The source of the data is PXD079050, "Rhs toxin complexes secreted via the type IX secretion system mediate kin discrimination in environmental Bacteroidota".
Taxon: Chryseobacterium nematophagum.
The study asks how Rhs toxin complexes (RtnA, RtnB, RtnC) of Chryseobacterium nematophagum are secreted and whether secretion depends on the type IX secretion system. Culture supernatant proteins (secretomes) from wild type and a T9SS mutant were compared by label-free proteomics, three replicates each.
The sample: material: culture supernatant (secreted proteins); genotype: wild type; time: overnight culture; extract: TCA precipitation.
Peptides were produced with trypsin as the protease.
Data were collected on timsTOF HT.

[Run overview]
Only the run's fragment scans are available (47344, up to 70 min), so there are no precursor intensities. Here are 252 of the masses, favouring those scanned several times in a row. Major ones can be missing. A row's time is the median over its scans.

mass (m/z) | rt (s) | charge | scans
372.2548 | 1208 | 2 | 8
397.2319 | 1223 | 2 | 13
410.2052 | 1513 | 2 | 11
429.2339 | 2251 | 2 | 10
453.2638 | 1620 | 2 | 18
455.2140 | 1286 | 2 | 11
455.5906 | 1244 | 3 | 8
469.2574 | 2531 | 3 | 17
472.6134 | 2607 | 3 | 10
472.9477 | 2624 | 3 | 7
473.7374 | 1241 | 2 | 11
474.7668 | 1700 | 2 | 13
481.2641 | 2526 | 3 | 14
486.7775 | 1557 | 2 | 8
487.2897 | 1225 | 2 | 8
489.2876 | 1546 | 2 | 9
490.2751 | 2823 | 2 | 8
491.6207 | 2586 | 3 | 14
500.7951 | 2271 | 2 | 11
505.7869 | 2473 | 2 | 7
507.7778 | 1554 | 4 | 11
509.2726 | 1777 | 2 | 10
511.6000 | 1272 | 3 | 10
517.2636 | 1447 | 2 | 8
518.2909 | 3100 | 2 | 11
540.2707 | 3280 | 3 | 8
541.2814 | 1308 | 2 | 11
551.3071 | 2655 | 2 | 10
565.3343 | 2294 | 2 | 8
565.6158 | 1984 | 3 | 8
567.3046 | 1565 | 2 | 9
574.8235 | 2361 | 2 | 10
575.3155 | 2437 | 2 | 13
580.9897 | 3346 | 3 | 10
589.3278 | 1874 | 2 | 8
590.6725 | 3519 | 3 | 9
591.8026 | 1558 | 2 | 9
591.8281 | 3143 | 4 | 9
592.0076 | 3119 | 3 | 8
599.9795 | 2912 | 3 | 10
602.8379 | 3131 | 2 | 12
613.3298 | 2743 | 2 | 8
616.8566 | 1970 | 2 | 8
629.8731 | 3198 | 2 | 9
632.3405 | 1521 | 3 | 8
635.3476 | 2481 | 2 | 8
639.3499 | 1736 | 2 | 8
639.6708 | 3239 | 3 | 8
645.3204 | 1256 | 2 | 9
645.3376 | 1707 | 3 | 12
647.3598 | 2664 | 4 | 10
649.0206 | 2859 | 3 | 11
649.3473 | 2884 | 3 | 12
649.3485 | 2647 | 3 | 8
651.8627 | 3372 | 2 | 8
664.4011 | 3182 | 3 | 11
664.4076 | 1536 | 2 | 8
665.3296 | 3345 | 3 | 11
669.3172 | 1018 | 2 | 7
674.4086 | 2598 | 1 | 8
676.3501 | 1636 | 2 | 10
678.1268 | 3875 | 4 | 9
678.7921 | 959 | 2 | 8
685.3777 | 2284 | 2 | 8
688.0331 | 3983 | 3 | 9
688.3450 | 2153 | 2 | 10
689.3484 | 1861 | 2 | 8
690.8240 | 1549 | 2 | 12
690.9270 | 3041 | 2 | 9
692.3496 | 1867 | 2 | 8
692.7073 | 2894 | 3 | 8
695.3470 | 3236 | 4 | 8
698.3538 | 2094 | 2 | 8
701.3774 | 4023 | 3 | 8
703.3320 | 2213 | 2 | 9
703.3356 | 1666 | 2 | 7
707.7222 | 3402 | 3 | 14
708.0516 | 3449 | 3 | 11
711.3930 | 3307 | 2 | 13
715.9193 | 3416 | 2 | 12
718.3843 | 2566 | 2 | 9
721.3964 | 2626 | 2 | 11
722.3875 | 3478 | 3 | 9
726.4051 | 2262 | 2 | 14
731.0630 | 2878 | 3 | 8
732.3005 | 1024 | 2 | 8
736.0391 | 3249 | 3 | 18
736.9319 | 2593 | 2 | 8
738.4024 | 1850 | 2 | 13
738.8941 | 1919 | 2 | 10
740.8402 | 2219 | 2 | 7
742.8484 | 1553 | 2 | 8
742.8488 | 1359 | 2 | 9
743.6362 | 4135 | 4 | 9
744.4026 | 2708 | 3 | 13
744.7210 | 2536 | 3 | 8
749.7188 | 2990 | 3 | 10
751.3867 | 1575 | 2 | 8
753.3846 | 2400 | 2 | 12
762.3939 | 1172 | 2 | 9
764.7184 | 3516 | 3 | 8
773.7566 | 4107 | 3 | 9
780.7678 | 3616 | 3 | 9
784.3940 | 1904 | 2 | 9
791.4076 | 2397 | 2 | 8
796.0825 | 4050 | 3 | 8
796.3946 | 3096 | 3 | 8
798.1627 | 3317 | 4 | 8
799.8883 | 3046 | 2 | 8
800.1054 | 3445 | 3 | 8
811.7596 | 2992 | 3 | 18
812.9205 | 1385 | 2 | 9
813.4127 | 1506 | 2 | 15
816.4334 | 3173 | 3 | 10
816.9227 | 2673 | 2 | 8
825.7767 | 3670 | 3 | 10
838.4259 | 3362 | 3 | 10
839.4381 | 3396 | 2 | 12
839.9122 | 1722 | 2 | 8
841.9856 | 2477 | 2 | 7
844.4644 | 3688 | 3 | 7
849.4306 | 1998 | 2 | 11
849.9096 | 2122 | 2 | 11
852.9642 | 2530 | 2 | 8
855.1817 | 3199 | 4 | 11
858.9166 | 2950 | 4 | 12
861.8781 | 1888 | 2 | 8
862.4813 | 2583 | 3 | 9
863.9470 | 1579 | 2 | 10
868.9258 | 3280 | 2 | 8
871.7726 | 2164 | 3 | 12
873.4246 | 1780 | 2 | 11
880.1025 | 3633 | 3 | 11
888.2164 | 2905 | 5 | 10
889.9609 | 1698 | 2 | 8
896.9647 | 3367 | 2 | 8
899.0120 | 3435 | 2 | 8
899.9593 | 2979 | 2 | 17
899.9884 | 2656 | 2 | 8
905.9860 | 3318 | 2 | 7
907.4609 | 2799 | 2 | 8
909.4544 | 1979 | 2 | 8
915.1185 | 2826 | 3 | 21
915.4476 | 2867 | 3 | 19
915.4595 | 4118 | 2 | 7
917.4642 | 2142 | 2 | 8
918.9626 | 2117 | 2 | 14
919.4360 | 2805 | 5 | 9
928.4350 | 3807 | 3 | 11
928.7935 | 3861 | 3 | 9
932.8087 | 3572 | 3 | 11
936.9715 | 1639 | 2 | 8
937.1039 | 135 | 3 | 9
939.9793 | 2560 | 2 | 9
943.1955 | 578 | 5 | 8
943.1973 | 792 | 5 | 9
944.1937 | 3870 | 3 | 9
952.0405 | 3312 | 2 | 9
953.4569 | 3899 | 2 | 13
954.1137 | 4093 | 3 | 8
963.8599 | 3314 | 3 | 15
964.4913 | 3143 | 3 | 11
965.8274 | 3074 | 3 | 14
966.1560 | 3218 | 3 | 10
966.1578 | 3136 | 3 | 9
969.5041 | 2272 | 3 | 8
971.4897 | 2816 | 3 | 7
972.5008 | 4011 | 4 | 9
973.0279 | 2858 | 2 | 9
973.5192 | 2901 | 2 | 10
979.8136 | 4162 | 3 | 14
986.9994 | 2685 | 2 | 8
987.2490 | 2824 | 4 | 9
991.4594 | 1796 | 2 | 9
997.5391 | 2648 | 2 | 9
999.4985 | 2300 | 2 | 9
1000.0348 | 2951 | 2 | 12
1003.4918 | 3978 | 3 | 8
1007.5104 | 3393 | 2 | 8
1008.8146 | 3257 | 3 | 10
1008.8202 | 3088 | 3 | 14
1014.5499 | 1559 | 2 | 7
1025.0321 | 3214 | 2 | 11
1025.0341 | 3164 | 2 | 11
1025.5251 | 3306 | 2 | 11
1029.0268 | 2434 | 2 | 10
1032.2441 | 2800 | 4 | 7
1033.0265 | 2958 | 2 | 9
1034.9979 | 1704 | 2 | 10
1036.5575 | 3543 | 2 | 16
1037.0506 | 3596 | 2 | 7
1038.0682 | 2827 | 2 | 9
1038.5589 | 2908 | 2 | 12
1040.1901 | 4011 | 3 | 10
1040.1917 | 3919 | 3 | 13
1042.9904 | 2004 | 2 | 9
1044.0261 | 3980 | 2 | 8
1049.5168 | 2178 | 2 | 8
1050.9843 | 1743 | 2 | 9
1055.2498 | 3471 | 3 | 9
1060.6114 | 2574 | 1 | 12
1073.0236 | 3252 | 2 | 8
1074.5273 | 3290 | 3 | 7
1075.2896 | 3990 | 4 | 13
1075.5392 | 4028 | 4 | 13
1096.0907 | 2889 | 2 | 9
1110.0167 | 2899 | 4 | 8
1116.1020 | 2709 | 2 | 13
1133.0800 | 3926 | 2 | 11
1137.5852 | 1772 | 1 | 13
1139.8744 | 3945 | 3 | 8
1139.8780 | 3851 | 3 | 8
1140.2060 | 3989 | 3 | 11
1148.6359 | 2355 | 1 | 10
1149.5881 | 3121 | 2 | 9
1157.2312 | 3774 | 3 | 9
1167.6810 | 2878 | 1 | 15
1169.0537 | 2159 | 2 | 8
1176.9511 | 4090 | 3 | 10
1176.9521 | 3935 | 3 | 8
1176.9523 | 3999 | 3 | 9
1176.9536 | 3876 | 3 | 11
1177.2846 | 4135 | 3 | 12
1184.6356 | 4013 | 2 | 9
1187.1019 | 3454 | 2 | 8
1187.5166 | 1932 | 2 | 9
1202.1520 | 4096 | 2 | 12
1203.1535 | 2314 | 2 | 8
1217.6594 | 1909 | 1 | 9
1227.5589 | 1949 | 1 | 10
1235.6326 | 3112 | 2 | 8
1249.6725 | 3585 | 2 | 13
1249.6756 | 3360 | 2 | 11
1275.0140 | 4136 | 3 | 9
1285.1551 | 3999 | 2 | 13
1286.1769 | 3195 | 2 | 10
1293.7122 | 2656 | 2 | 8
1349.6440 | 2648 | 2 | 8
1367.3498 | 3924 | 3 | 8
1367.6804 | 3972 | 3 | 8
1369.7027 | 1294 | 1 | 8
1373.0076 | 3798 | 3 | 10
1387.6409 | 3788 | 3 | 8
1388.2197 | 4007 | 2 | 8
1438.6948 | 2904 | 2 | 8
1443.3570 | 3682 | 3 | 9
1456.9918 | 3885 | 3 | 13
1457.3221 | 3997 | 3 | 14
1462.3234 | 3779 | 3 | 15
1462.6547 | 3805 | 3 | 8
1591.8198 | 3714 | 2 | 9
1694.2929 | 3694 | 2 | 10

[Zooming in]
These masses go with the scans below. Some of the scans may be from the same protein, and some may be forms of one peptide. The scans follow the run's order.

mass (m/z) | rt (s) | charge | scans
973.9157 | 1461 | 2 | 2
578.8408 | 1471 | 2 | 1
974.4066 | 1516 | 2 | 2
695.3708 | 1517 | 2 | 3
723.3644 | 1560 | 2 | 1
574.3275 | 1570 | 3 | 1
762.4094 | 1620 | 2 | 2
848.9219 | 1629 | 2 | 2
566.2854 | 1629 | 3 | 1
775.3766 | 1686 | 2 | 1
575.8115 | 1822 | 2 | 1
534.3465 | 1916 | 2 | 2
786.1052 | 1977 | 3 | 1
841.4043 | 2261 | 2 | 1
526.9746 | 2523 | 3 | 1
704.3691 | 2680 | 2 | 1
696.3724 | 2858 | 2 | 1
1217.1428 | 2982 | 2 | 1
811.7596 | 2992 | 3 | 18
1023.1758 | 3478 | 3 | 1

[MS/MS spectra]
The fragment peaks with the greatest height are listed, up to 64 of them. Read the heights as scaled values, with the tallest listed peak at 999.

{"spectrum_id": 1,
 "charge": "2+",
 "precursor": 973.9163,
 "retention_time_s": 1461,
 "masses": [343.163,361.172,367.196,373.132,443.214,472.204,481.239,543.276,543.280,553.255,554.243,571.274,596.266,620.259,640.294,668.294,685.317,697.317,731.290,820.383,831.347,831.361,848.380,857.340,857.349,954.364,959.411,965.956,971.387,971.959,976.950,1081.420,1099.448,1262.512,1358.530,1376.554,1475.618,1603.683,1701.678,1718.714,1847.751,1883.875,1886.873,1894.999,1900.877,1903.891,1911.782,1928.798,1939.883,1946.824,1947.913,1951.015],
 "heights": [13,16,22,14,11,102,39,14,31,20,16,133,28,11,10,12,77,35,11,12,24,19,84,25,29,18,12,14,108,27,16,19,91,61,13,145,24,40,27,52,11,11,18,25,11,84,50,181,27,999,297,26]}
Marked peaks: y(3) = 367.196, y(4) = 481.239, y(5) = 596.266, y(6) = 697.317, y(7) = 857.349, y(8) = 971.387, y(9) = 1099.448, y(10) = 1262.512, y(11) = 1376.554, y(12) = 1475.618, y(13) = 1603.683, y(14) = 1718.714, y(15) = 1847.751, b(4) = 472.204, b(5) = 571.274, b(6) = 685.317, b(7) = 848.380, y(8)-NH3 = 954.364, y(11)-H2O = 1358.530, y(14)-NH3 = 1701.678, b(5)-H2O = 553.255, b(5)-NH3 = 554.243, b(6)-NH3 = 668.294, b(7)-NH3 = 831.347, b(8)-NH3 = 959.411, a(5) = 543.276, a(7) = 820.383, prec = 1946.824, DQV internal = 343.163, EDQ internal = 373.132
Ranking: {"VEDQVNYQNC[Carbamidomethyl]TDNGYK": "confident, 99%"}

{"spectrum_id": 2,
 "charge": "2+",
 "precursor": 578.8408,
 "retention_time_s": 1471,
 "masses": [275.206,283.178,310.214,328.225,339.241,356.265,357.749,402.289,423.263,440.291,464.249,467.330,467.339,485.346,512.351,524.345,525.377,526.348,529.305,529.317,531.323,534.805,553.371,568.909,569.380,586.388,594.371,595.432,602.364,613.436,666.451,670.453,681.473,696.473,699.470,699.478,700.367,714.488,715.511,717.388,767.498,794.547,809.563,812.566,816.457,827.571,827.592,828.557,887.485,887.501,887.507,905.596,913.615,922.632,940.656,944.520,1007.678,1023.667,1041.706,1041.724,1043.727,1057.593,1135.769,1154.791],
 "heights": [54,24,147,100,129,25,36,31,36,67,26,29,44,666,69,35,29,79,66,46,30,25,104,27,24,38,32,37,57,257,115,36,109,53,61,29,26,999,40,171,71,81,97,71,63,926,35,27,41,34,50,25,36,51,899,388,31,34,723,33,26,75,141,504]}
Marked peaks: y(3) = 402.289, y(4) = 531.323, y(5) = 602.364, y(6) = 717.388, y(7) = 816.457, y(8) = 887.501, y(9) = 944.520, y(10) = 1057.593, y(10)++ = 529.305, b(5) = 440.291, y(6)-NH3 = 700.367, y(9)-NH3++ = 464.249
Ranking: {"VLGAVDAEKVR": "probable, 90%"}

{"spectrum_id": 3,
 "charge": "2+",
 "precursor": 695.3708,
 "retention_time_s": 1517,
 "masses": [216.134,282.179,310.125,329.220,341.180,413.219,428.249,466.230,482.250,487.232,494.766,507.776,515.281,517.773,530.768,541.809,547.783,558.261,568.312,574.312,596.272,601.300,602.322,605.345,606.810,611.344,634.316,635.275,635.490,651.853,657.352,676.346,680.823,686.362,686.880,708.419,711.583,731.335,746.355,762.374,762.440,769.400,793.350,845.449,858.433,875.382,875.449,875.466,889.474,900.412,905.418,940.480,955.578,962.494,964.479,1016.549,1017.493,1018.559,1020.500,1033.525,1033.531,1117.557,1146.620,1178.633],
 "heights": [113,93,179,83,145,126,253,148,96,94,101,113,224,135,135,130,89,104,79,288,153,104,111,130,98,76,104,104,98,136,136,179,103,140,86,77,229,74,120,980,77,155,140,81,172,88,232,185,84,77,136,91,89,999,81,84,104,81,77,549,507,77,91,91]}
Marked peaks: y(6) = 762.374, y(7) = 875.466, y(8) = 962.494, y(9) = 1033.525, y(10) = 1146.620, y(12)++ = 651.853, b(5) = 428.249, b(6) = 515.281, y(7)-NH3 = 858.433, b(10)-H2O = 940.480, a(3) = 216.134, prec-H2O++ = 686.362
Ranking: {"SGVIASISNEERK": "confident, 99%"}

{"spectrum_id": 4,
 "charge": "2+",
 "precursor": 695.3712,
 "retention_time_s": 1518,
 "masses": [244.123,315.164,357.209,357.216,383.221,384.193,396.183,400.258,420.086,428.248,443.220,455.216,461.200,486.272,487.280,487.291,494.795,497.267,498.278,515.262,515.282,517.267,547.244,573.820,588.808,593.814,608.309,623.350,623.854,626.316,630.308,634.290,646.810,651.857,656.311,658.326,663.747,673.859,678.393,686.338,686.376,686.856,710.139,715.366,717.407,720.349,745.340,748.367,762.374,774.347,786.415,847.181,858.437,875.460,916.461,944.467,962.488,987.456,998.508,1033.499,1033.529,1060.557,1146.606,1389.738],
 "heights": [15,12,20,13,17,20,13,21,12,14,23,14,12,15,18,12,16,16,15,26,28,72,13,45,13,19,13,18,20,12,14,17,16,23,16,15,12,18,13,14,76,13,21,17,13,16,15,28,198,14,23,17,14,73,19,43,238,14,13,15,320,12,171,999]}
The same precursor as scan 3 and at about the same time. Shared peaks include that scan's b(5), b(6), y(6), y(7), y(8), y(9), y(10) and y(12)++.
Marked peaks: y(6) = 762.374, y(7) = 875.460, y(8) = 962.488, y(9) = 1033.529, y(9)++ = 517.267, y(10) = 1146.606, y(10)++ = 573.820, y(11)++ = 623.350, y(12)++ = 651.857, b(4) = 357.216, b(5) = 428.248, b(6) = 515.282, y(5)-NH3 = 658.326, y(6)-NH3 = 745.340, y(7)-NH3 = 858.437, y(8)-H2O = 944.467, b(6)-H2O = 497.267, a(5) = 400.258, a(6) = 487.291, prec-H2O++ = 686.376, prec-NH3++ = 686.856, prec = 1389.738, y(11)++ 13C = 623.854
Ranking: {"SGVIASISNEERK": "confident, 99%"}

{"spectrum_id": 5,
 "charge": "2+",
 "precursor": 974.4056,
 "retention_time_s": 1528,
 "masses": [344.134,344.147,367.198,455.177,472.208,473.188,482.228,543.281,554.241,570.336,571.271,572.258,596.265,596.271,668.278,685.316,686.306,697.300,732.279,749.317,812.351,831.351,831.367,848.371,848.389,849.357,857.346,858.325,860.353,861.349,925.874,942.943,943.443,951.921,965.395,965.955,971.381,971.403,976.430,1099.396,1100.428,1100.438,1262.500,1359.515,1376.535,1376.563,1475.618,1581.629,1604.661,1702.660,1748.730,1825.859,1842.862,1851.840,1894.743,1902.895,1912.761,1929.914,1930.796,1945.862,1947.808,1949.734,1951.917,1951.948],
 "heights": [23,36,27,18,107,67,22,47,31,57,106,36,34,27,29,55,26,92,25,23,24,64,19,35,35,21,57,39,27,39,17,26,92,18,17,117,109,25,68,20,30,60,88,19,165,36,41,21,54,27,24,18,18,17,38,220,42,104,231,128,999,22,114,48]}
Relative to scan 1, this peptide measures about 0.98 Da heavier. Recurring here: scan 1's y(3), y(5), y(7), y(8), y(10), y(11) and y(12). Moved by the same mass: that scan's b(4) to 473.188, b(5) to 572.258, b(6) to 686.306, b(7) to 849.357, y(13) to 1604.661.
Marked peaks: y(3) = 367.198, y(5) = 596.265, y(7) = 857.346, y(8) = 971.381, y(10) = 1262.500, y(11) = 1376.563, y(12) = 1475.618, y(13) = 1604.661, y(14)++ = 860.353, b(3) = 344.147, b(4) = 473.188, b(5) = 572.258, b(6) = 686.306, b(7) = 849.357, b(13) = 1581.629, y(11)-NH3 = 1359.515, y(14)-NH3 = 1702.660, b(4)-H2O = 455.177, b(5)-H2O = 554.241, b(6)-H2O = 668.278, b(7)-H2O = 831.351, prec-H2O++ = 965.395, prec = 1947.808
Ranking: {"VEDQ[Deamidated]VNYQNC[Carbamidomethyl]TDNGYK": "likely, 75%", "VEDQVNYQNC[Carbamidomethyl]TDNGYK picked at isotope +1": "unlikely, 20%"}

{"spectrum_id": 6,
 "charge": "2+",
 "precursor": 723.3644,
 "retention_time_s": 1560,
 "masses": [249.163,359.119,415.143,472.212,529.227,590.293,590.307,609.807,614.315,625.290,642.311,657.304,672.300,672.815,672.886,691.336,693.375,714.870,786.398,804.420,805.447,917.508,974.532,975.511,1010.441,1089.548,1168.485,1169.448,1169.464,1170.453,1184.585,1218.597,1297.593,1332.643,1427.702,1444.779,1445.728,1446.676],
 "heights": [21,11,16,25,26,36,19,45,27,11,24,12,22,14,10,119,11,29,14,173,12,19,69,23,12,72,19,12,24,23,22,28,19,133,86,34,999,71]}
Marked peaks: y(5) = 590.293, y(6) = 691.336, y(7) = 804.420, y(8) = 917.508, y(9) = 974.532, y(10) = 1089.548, y(11) = 1218.597, y(11)++ = 609.807, y(12) = 1332.643, b(4) = 472.212, b(5) = 529.227, b(6) = 642.311, b(11) = 1184.585, y(7)-H2O = 786.398, b(6)-NH3 = 625.290, a(6) = 614.315, prec = 1445.728, NED internal = 359.119
Ranking: {"INEDGIITGRDDK": "confident, 99%"}

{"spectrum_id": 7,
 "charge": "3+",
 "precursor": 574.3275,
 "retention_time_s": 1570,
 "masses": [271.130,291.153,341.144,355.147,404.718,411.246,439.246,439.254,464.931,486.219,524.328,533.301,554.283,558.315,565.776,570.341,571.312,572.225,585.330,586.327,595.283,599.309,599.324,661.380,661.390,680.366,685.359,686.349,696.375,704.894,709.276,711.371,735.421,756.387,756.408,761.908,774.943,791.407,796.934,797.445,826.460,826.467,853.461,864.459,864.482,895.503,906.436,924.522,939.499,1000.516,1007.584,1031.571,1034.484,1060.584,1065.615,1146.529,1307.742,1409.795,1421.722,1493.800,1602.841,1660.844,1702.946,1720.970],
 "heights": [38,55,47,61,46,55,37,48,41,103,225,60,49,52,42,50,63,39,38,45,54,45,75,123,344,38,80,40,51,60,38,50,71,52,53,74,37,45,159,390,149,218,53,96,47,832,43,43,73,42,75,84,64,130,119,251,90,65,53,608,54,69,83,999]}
Marked peaks: y(3) = 411.246, y(4) = 524.328, y(5) = 661.390, y(7) = 895.503, y(9) = 1065.615, y(9)++ = 533.301, y(11) = 1307.742, y(13) = 1493.800, y(14)++ = 796.934, b(8) = 826.467, b(10) = 1060.584, b(11)++ = 599.324, b(13) = 1409.795, prec = 1720.970
Ranking: {"KVGEELGIPHHLVHR": "confident, 99%"}

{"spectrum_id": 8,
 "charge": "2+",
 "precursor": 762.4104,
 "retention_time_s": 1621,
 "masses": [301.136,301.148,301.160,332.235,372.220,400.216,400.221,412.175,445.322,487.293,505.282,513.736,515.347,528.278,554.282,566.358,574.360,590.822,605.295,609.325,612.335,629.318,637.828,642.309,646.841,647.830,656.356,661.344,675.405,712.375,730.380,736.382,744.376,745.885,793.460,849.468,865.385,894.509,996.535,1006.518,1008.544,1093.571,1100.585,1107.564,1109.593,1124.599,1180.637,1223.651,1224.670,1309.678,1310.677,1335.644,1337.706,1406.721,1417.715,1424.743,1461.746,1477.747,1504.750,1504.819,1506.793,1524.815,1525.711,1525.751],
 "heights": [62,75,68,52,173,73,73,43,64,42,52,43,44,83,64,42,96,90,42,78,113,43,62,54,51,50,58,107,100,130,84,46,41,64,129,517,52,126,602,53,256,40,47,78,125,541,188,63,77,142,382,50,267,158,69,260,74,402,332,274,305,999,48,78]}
Marked peaks: y(3) = 332.235, y(4) = 445.322, y(5) = 574.360, y(6) = 675.405, y(8) = 849.468, y(9) = 996.535, y(10) = 1124.599, y(11) = 1223.651, y(11)++ = 612.335, y(12) = 1337.706, y(13) = 1424.743, b(3) = 301.148, b(4) = 400.221, b(5) = 528.278, y(10)-NH3 = 1107.564, y(10)-NH3++ = 554.282, y(13)-H2O = 1406.721, b(7)-H2O = 744.376
Ranking: {"VSNVQFSSTELGKK": "confident, 99%"}

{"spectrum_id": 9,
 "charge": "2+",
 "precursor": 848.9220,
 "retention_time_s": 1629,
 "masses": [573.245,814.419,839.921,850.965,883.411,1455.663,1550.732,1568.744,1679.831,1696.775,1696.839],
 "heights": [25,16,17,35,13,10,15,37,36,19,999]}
Marked peaks: y(4) = 573.245, y(6) = 814.419, y(11) = 1455.663, y(12) = 1568.744, b(7) = 883.411, b(12) = 1550.732, prec-H2O++ = 839.921, prec = 1696.839
Ranking: {"KLDTFYDKIHEC[Carbamidomethyl]K": "probable, 90%"}

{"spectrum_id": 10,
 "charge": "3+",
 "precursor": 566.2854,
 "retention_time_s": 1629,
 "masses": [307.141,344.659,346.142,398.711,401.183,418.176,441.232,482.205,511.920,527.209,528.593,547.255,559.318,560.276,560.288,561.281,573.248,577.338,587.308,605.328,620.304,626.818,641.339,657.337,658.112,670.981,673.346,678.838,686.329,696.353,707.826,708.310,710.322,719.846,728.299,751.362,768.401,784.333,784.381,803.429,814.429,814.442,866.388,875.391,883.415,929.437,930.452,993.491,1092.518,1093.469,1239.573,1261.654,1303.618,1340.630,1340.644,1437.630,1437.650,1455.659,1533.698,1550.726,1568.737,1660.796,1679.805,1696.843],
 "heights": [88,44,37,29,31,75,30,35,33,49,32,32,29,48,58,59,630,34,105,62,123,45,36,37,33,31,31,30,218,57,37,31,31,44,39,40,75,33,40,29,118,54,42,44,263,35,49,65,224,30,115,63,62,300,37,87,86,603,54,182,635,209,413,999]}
The same neutral mass as scan 9, at another charge and at about the same time. Shared peaks include scan 9's b(7), b(12), y(4), y(6), y(11) and y(12).
Marked peaks: y(2) = 307.141, y(4) = 573.248, y(5) = 686.329, y(6) = 814.429, y(7) = 929.437, y(8) = 1092.518, y(9) = 1239.573, y(9)++ = 620.304, y(10) = 1340.630, y(11) = 1455.659, y(12) = 1568.737, b(5) = 605.328, b(6) = 768.401, b(7) = 883.415, b(10) = 1261.654, b(12) = 1550.726, y(3)-H2O = 418.176, y(6)-H2O++ = 398.711, y(11)-H2O = 1437.650, b(4)-NH3 = 441.232, b(5)-H2O = 587.308, b(6)-NH3 = 751.362, b(7)-NH3 = 866.388, b(8)-H2O = 993.491, b(12)-NH3 = 1533.698, prec-H2O+++ = 560.276, prec = 1696.843, DTFY internal = 527.209
Ranking: {"KLDTFYDKIHEC[Carbamidomethyl]K": "confident, 99%"}

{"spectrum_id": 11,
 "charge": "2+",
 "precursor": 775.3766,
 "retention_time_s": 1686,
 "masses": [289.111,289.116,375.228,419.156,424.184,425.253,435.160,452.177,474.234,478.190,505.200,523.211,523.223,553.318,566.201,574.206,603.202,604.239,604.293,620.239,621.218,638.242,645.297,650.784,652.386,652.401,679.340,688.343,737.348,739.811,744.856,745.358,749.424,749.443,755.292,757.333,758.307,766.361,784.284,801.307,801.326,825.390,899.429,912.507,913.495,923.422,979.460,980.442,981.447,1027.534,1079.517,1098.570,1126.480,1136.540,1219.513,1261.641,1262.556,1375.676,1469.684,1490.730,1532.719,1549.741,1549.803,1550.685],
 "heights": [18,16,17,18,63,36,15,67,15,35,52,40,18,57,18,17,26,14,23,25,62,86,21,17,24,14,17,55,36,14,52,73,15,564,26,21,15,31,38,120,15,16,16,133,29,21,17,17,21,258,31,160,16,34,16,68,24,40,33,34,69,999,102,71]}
Marked peaks: y(5) = 553.318, y(6) = 652.386, y(7) = 749.443, y(7)++ = 375.228, y(8) = 912.507, y(9) = 1027.534, y(10) = 1098.570, y(11) = 1261.641, y(12) = 1375.676, y(12)++ = 688.343, b(3) = 289.116, b(4) = 452.177, b(5) = 523.211, b(6) = 638.242, b(7) = 801.307, b(12) = 1262.556, y(12)-H2O++ = 679.340, b(5)-H2O = 505.200, b(6)-H2O = 620.239, b(6)-NH3 = 621.218, b(7)-NH3 = 784.284, a(4) = 424.184, prec-H2O++ = 766.361, prec = 1549.741
Ranking: {"SSNYADYPVGAHIR": "confident, 99%"}

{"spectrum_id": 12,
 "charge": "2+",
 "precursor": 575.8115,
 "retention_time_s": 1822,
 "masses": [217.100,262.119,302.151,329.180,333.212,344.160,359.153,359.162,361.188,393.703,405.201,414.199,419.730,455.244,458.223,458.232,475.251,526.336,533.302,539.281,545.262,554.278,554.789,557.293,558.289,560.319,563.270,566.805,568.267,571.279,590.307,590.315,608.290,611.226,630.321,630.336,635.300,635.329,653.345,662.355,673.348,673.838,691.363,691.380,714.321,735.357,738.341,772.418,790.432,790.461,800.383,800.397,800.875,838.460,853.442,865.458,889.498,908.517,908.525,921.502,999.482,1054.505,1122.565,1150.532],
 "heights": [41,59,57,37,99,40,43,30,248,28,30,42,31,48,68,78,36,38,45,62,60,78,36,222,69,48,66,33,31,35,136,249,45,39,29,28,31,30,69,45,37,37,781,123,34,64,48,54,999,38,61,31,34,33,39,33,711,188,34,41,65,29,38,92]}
Marked peaks: y(3) = 333.212, y(6) = 590.315, y(7) = 691.363, y(8) = 790.432, y(9) = 889.498, b(2) = 262.119, b(3) = 361.188, y(7)-H2O = 673.348, y(8)-H2O = 772.418, b(3)-NH3 = 344.160, b(8)-H2O = 800.397, prec-H2O++ = 566.805, VTGA internal = 329.180
Ranking: {"NFVVTGAEVSK": "confident, 99%"}

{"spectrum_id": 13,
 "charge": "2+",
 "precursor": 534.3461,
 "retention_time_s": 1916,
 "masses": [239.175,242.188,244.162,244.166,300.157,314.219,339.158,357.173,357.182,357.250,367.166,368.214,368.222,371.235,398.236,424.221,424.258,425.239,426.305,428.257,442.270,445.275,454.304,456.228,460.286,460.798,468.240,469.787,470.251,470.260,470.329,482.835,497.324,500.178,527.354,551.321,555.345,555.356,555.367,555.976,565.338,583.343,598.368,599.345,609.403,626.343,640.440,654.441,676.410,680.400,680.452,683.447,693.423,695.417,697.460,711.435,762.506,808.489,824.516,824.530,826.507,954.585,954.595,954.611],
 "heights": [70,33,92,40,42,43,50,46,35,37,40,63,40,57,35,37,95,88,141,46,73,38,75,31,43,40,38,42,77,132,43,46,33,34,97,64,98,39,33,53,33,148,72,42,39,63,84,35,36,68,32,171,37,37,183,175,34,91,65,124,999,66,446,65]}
Marked peaks: y(2) = 244.166, y(3) = 357.250, y(4) = 470.329, y(5) = 527.354, y(6) = 640.440, y(7) = 697.460, y(8) = 826.507, y(9) = 954.595, b(2) = 242.188, b(3) = 371.235, b(4) = 428.257, b(7) = 711.435, b(8) = 824.530, y(8)-H2O = 808.489, b(7)-H2O = 693.423, a(7) = 683.447, EGI internal = 300.157
Ranking: {"LKEGIGLLPK": "confident, 99%"}

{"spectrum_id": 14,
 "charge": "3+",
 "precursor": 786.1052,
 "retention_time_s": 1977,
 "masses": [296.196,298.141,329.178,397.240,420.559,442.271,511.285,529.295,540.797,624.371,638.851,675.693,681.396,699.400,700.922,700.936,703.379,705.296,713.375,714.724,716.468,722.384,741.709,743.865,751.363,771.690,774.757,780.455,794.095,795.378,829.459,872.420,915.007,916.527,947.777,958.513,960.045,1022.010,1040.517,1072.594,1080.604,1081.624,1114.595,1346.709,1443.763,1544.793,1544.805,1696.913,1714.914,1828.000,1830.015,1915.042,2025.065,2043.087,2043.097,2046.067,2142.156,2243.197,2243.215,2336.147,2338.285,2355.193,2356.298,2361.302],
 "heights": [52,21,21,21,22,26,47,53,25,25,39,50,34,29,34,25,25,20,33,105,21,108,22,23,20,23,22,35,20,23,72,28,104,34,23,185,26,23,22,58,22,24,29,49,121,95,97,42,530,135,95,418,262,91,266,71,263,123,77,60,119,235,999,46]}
Marked peaks: y(9) = 1080.604, y(11) = 1346.709, y(12) = 1443.763, y(12)++ = 722.384, y(13) = 1544.805, y(14)++ = 829.459, y(15) = 1714.914, y(16) = 1828.000, y(17) = 1915.042, y(18) = 2043.087, y(19) = 2142.156, y(19)+++ = 714.724, y(20) = 2243.197, b(4) = 442.271, b(5) = 529.295, b(7) = 699.400, b(12)++ = 638.851, y(12)-H2O++ = 713.375, y(15)-H2O = 1696.913, y(18)-H2O = 2025.065, b(3)-H2O = 296.196, b(5)-H2O = 511.285, b(6)-H2O = 624.371, b(7)-H2O = 681.396, prec = 2356.298
Ranking: {"ITVQSIGLTPHEPLESHIEKK": "confident, 99%"}

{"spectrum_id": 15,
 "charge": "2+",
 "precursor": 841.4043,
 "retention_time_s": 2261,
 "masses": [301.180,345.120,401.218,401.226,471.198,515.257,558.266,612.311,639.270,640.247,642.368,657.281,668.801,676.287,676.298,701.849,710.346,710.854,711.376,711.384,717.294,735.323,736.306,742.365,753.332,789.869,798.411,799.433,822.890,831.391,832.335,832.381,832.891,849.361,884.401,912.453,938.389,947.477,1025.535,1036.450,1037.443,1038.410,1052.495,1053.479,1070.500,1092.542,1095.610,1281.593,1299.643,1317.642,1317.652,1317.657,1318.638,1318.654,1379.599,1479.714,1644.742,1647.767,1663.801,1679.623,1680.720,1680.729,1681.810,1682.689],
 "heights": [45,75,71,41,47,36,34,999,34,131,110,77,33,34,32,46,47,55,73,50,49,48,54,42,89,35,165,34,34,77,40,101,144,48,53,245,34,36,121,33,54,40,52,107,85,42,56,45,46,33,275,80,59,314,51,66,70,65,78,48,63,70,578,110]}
Marked peaks: y(3) = 401.218, y(4) = 515.257, y(5) = 612.311, y(6) = 711.376, y(7) = 798.411, y(8) = 912.453, y(9) = 1025.535, b(5) = 471.198, b(6) = 657.281, b(8) = 884.401, b(10) = 1070.500, b(12) = 1281.593, y(13)-NH3 = 1479.714, b(6)-H2O = 639.270, b(6)-NH3 = 640.247, b(7)-NH3 = 753.332, b(10)-H2O = 1052.495, b(10)-NH3 = 1053.479, prec-NH3++ = 832.891, prec = 1681.810
Ranking: {"NANGNWLNSVPNPER": "confident, 99%"}

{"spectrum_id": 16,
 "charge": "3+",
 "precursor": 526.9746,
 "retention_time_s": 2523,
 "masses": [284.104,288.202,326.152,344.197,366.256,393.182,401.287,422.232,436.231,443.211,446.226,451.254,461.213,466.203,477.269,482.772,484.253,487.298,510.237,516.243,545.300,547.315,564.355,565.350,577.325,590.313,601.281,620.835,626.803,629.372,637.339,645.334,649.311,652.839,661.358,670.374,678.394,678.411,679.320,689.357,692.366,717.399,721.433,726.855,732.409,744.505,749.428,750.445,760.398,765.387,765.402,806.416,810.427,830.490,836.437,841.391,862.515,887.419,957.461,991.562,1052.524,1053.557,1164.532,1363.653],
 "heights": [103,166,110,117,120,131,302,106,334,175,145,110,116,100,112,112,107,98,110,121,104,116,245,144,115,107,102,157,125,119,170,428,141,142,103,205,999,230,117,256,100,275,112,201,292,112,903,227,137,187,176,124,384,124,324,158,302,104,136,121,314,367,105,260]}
Marked peaks: y(2) = 288.202, y(3) = 401.287, y(4) = 564.355, y(5) = 678.394, y(6) = 749.428, y(7) = 862.515, y(8) = 991.562, b(6) = 717.399, b(7) = 830.490, b(8)++ = 451.254, y(4)-NH3 = 547.315, y(5)-NH3 = 661.358, y(6)-NH3 = 732.409, b(11)-H2O++ = 637.339
Ranking: {"KKPFSELANYLLR": "confident, 99%"}

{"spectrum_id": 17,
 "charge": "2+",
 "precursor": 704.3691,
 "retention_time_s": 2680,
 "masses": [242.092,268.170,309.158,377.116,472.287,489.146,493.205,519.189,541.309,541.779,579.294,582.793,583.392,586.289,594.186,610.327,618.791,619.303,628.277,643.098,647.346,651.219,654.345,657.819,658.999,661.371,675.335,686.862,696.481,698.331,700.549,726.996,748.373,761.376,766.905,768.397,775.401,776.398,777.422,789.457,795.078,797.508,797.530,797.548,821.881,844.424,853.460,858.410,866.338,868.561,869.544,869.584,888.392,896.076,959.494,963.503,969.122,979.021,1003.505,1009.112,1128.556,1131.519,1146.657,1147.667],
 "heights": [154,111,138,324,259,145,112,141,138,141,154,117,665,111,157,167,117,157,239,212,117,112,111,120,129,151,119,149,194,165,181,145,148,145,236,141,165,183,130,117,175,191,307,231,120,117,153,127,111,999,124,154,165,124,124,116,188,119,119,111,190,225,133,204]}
Marked peaks: y(5) = 583.392, y(6) = 696.481, y(7) = 797.530, y(8) = 868.561, y(10) = 1146.657, y(11)++ = 647.346, b(3) = 377.116, b(5)-NH3 = 594.186
Ranking: {"NM[Oxidation]DYATLPVVLR": "confident, 99%"}

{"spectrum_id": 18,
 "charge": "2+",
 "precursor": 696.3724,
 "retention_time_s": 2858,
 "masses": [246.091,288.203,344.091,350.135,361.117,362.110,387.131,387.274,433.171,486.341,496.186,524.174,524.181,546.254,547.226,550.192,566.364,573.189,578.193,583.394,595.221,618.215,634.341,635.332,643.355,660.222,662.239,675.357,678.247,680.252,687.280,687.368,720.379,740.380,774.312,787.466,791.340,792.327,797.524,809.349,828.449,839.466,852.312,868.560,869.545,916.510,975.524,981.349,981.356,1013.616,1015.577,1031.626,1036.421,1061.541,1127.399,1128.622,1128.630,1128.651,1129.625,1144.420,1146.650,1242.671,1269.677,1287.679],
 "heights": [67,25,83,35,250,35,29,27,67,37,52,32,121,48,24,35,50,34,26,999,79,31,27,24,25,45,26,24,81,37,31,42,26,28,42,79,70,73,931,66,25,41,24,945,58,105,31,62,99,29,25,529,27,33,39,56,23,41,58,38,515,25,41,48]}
Against scan 17, the neutral mass is about 15.99 Da lighter. The peaks in common include scan 17's y(5), y(7), y(8) and y(10). Moved by the same mass: that scan's b(3) to 361.117.
Marked peaks: y(2) = 288.203, y(3) = 387.274, y(4) = 486.341, y(5) = 583.394, y(7) = 797.524, y(8) = 868.560, y(9) = 1031.626, y(10) = 1146.650, b(2) = 246.091, b(3) = 361.117, b(4) = 524.181, b(5) = 595.221, b(7) = 809.349, y(5)-NH3 = 566.364, y(9)-H2O = 1013.616, y(10)-H2O = 1128.651, y(10)-NH3 = 1129.625, b(3)-NH3 = 344.091, b(5)-NH3 = 578.193, b(6)-H2O = 678.247, b(7)-H2O = 791.340, b(7)-NH3 = 792.327, a(4) = 496.186, prec-H2O++ = 687.368, DYA internal = 350.135
Ranking: {"NMDYATLPVVLR": "confident, 99%"}

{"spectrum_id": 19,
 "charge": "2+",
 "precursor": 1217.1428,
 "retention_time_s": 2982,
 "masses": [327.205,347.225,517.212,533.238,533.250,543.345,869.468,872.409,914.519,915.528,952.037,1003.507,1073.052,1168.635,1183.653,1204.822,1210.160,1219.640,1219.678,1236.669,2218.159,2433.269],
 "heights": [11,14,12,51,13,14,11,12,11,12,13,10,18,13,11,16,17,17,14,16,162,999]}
Marked peaks: y(3) = 347.225, y(5) = 543.345, y(9) = 914.519, y(21) = 2218.159, b(5) = 533.238, b(8) = 872.409, y(9) 13C = 915.528
Ranking: {"TNPGYPIEYSAVNIGSNLPVTVK": "probable, 90%"}

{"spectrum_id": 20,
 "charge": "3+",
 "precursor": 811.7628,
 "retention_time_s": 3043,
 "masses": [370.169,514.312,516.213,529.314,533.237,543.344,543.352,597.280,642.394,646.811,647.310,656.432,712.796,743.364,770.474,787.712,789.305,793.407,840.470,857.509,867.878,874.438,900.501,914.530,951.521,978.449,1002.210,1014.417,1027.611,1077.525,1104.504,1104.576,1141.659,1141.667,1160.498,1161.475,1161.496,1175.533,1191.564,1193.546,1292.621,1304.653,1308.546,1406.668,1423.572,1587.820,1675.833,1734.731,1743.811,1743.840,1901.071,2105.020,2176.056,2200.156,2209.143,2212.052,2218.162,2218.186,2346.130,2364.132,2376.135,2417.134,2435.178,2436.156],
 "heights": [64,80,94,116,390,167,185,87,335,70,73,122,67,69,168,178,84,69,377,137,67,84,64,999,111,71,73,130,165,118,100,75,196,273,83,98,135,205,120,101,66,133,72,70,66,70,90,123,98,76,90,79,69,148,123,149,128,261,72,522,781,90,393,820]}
The same neutral mass as scan 19, at another charge. The peaks in common include that scan's b(5), y(5), y(9) and y(21).
Marked peaks: y(5) = 543.352, y(6) = 656.432, y(7) = 770.474, y(8) = 857.509, y(9) = 914.530, y(10) = 1027.611, y(10)++ = 514.312, y(11) = 1141.659, y(18) = 1901.071, y(21) = 2218.186, b(4) = 370.169, b(5) = 533.237, b(7) = 743.364, b(11) = 1193.546, b(12) = 1292.621, b(13) = 1406.668, y(8)-NH3 = 840.470, y(21)-H2O = 2200.156, b(5)-NH3 = 516.213, b(10)-H2O = 1104.504, b(11)-H2O = 1175.533
Ranking: {"TNPGYPIEYSAVNIGSNLPVTVK": "confident, 99%"}

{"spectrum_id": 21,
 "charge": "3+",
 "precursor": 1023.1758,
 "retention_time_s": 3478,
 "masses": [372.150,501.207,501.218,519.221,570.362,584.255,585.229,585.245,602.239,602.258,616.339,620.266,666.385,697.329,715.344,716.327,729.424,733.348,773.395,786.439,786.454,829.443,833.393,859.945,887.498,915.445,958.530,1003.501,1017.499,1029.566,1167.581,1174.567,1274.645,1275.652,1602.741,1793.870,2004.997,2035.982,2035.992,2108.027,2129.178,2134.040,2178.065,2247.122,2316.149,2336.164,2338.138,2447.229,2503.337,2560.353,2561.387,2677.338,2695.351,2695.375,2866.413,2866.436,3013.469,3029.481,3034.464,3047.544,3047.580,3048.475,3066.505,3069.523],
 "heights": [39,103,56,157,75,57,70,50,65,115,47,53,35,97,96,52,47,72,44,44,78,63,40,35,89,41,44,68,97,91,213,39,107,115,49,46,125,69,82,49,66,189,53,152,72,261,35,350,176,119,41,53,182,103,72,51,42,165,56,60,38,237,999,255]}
Marked peaks: no ion series assigned
Ranking: unidentified
Part of the spectrum fits: EAGNFTISLEGTEGLFSNGQAIYLYDKK, 3+, precursor 1022.51. Ions: b(4) = 372.150, b(5) = 519.221, b(6) = 620.266, y(5) = 666.385, b(7) = 733.348, y(6) = 829.443

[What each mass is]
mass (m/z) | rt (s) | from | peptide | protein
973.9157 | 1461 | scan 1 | VEDQVNYQNC[Carbamidomethyl]TDNGYK | Thiol-activated cytolysin (A0A3M7LGC3)
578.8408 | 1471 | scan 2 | VLGAVDAEKVR | guaA
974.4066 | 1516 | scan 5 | VEDQ[Deamidated]VNYQNC[Carbamidomethyl]TDNGYK (uncertain) | Thiol-activated cytolysin (A0A3M7LGC3)
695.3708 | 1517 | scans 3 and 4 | SGVIASISNEERK | guaA
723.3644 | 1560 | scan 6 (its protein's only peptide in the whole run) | INEDGIITGRDDK | Uncharacterized protein (A0A3M7TDJ0) (rests on one peptide)
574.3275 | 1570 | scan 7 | KVGEELGIPHHLVHR | guaA
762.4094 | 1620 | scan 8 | VSNVQFSSTELGKK | DUF5689 domain-containing protein (A0A3M7LE35)
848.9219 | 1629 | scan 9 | KLDTFYDKIHEC[Carbamidomethyl]K | Ribosome-associated translation inhibitor RaiA (A0A3M7L9B3)
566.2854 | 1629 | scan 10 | KLDTFYDKIHEC[Carbamidomethyl]K | Ribosome-associated translation inhibitor RaiA (A0A3M7L9B3)
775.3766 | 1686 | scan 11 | SSNYADYPVGAHIR | DUF5689 domain-containing protein (A0A3M7LE35)
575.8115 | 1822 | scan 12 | NFVVTGAEVSK | Thiol-activated cytolysin (A0A3M7LGC3)
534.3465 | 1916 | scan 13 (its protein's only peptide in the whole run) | LKEGIGLLPK | Lipoprotein (A0A3M7TGA0) (rests on one peptide)
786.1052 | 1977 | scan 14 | ITVQSIGLTPHEPLESHIEKK | Ribosome-associated translation inhibitor RaiA (A0A3M7L9B3)
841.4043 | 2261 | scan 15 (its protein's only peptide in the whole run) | NANGNWLNSVPNPER | Extracellular endo-alpha-(1->5)-L-arabinanase C-terminal domain-containing protein (A0A3M7LEZ5) (rests on one peptide)
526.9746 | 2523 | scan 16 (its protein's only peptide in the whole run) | KKPFSELANYLLR | Polyprenyl synthetase family protein (A0A3M7LCG0) (rests on one peptide)
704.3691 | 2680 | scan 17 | NM[Oxidation]DYATLPVVLR | Thiol-activated cytolysin (A0A3M7LGC3)
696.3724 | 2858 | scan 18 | NMDYATLPVVLR | Thiol-activated cytolysin (A0A3M7LGC3)
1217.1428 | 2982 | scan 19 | TNPGYPIEYSAVNIGSNLPVTVK | Thiol-activated cytolysin (A0A3M7LGC3)
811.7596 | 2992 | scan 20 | TNPGYPIEYSAVNIGSNLPVTVK | Thiol-activated cytolysin (A0A3M7LGC3)
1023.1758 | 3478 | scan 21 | unknown | -

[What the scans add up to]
- Scans 1, 5, 12, 17, 18, 19 and 20: 4 peptides of Thiol-activated cytolysin (D1632_04110, A0A3M7LGC3). These scans cover residues 344-393 and 398-409 of its 535 residues.
- Scans 2, 3, 4 and 7: 3 peptides of GMP synthase [glutamine-hydrolyzing] (guaA, A0A3M7LCH9). These scans cover residues 147-159, 370-384 and 396-406 of its 509 residues.
- Scans 8 and 11: 2 peptides of DUF5689 domain-containing protein (D1632_03220, A0A3M7LE35). These scans cover residues 105-118 and 193-206 of its 436 residues.
- Scans 9, 10 and 14: 2 peptides of Ribosome-associated translation inhibitor RaiA (D1631_17150, A0A3M7L9B3). These scans cover residues 3-23 and 26-38 of its 96 residues.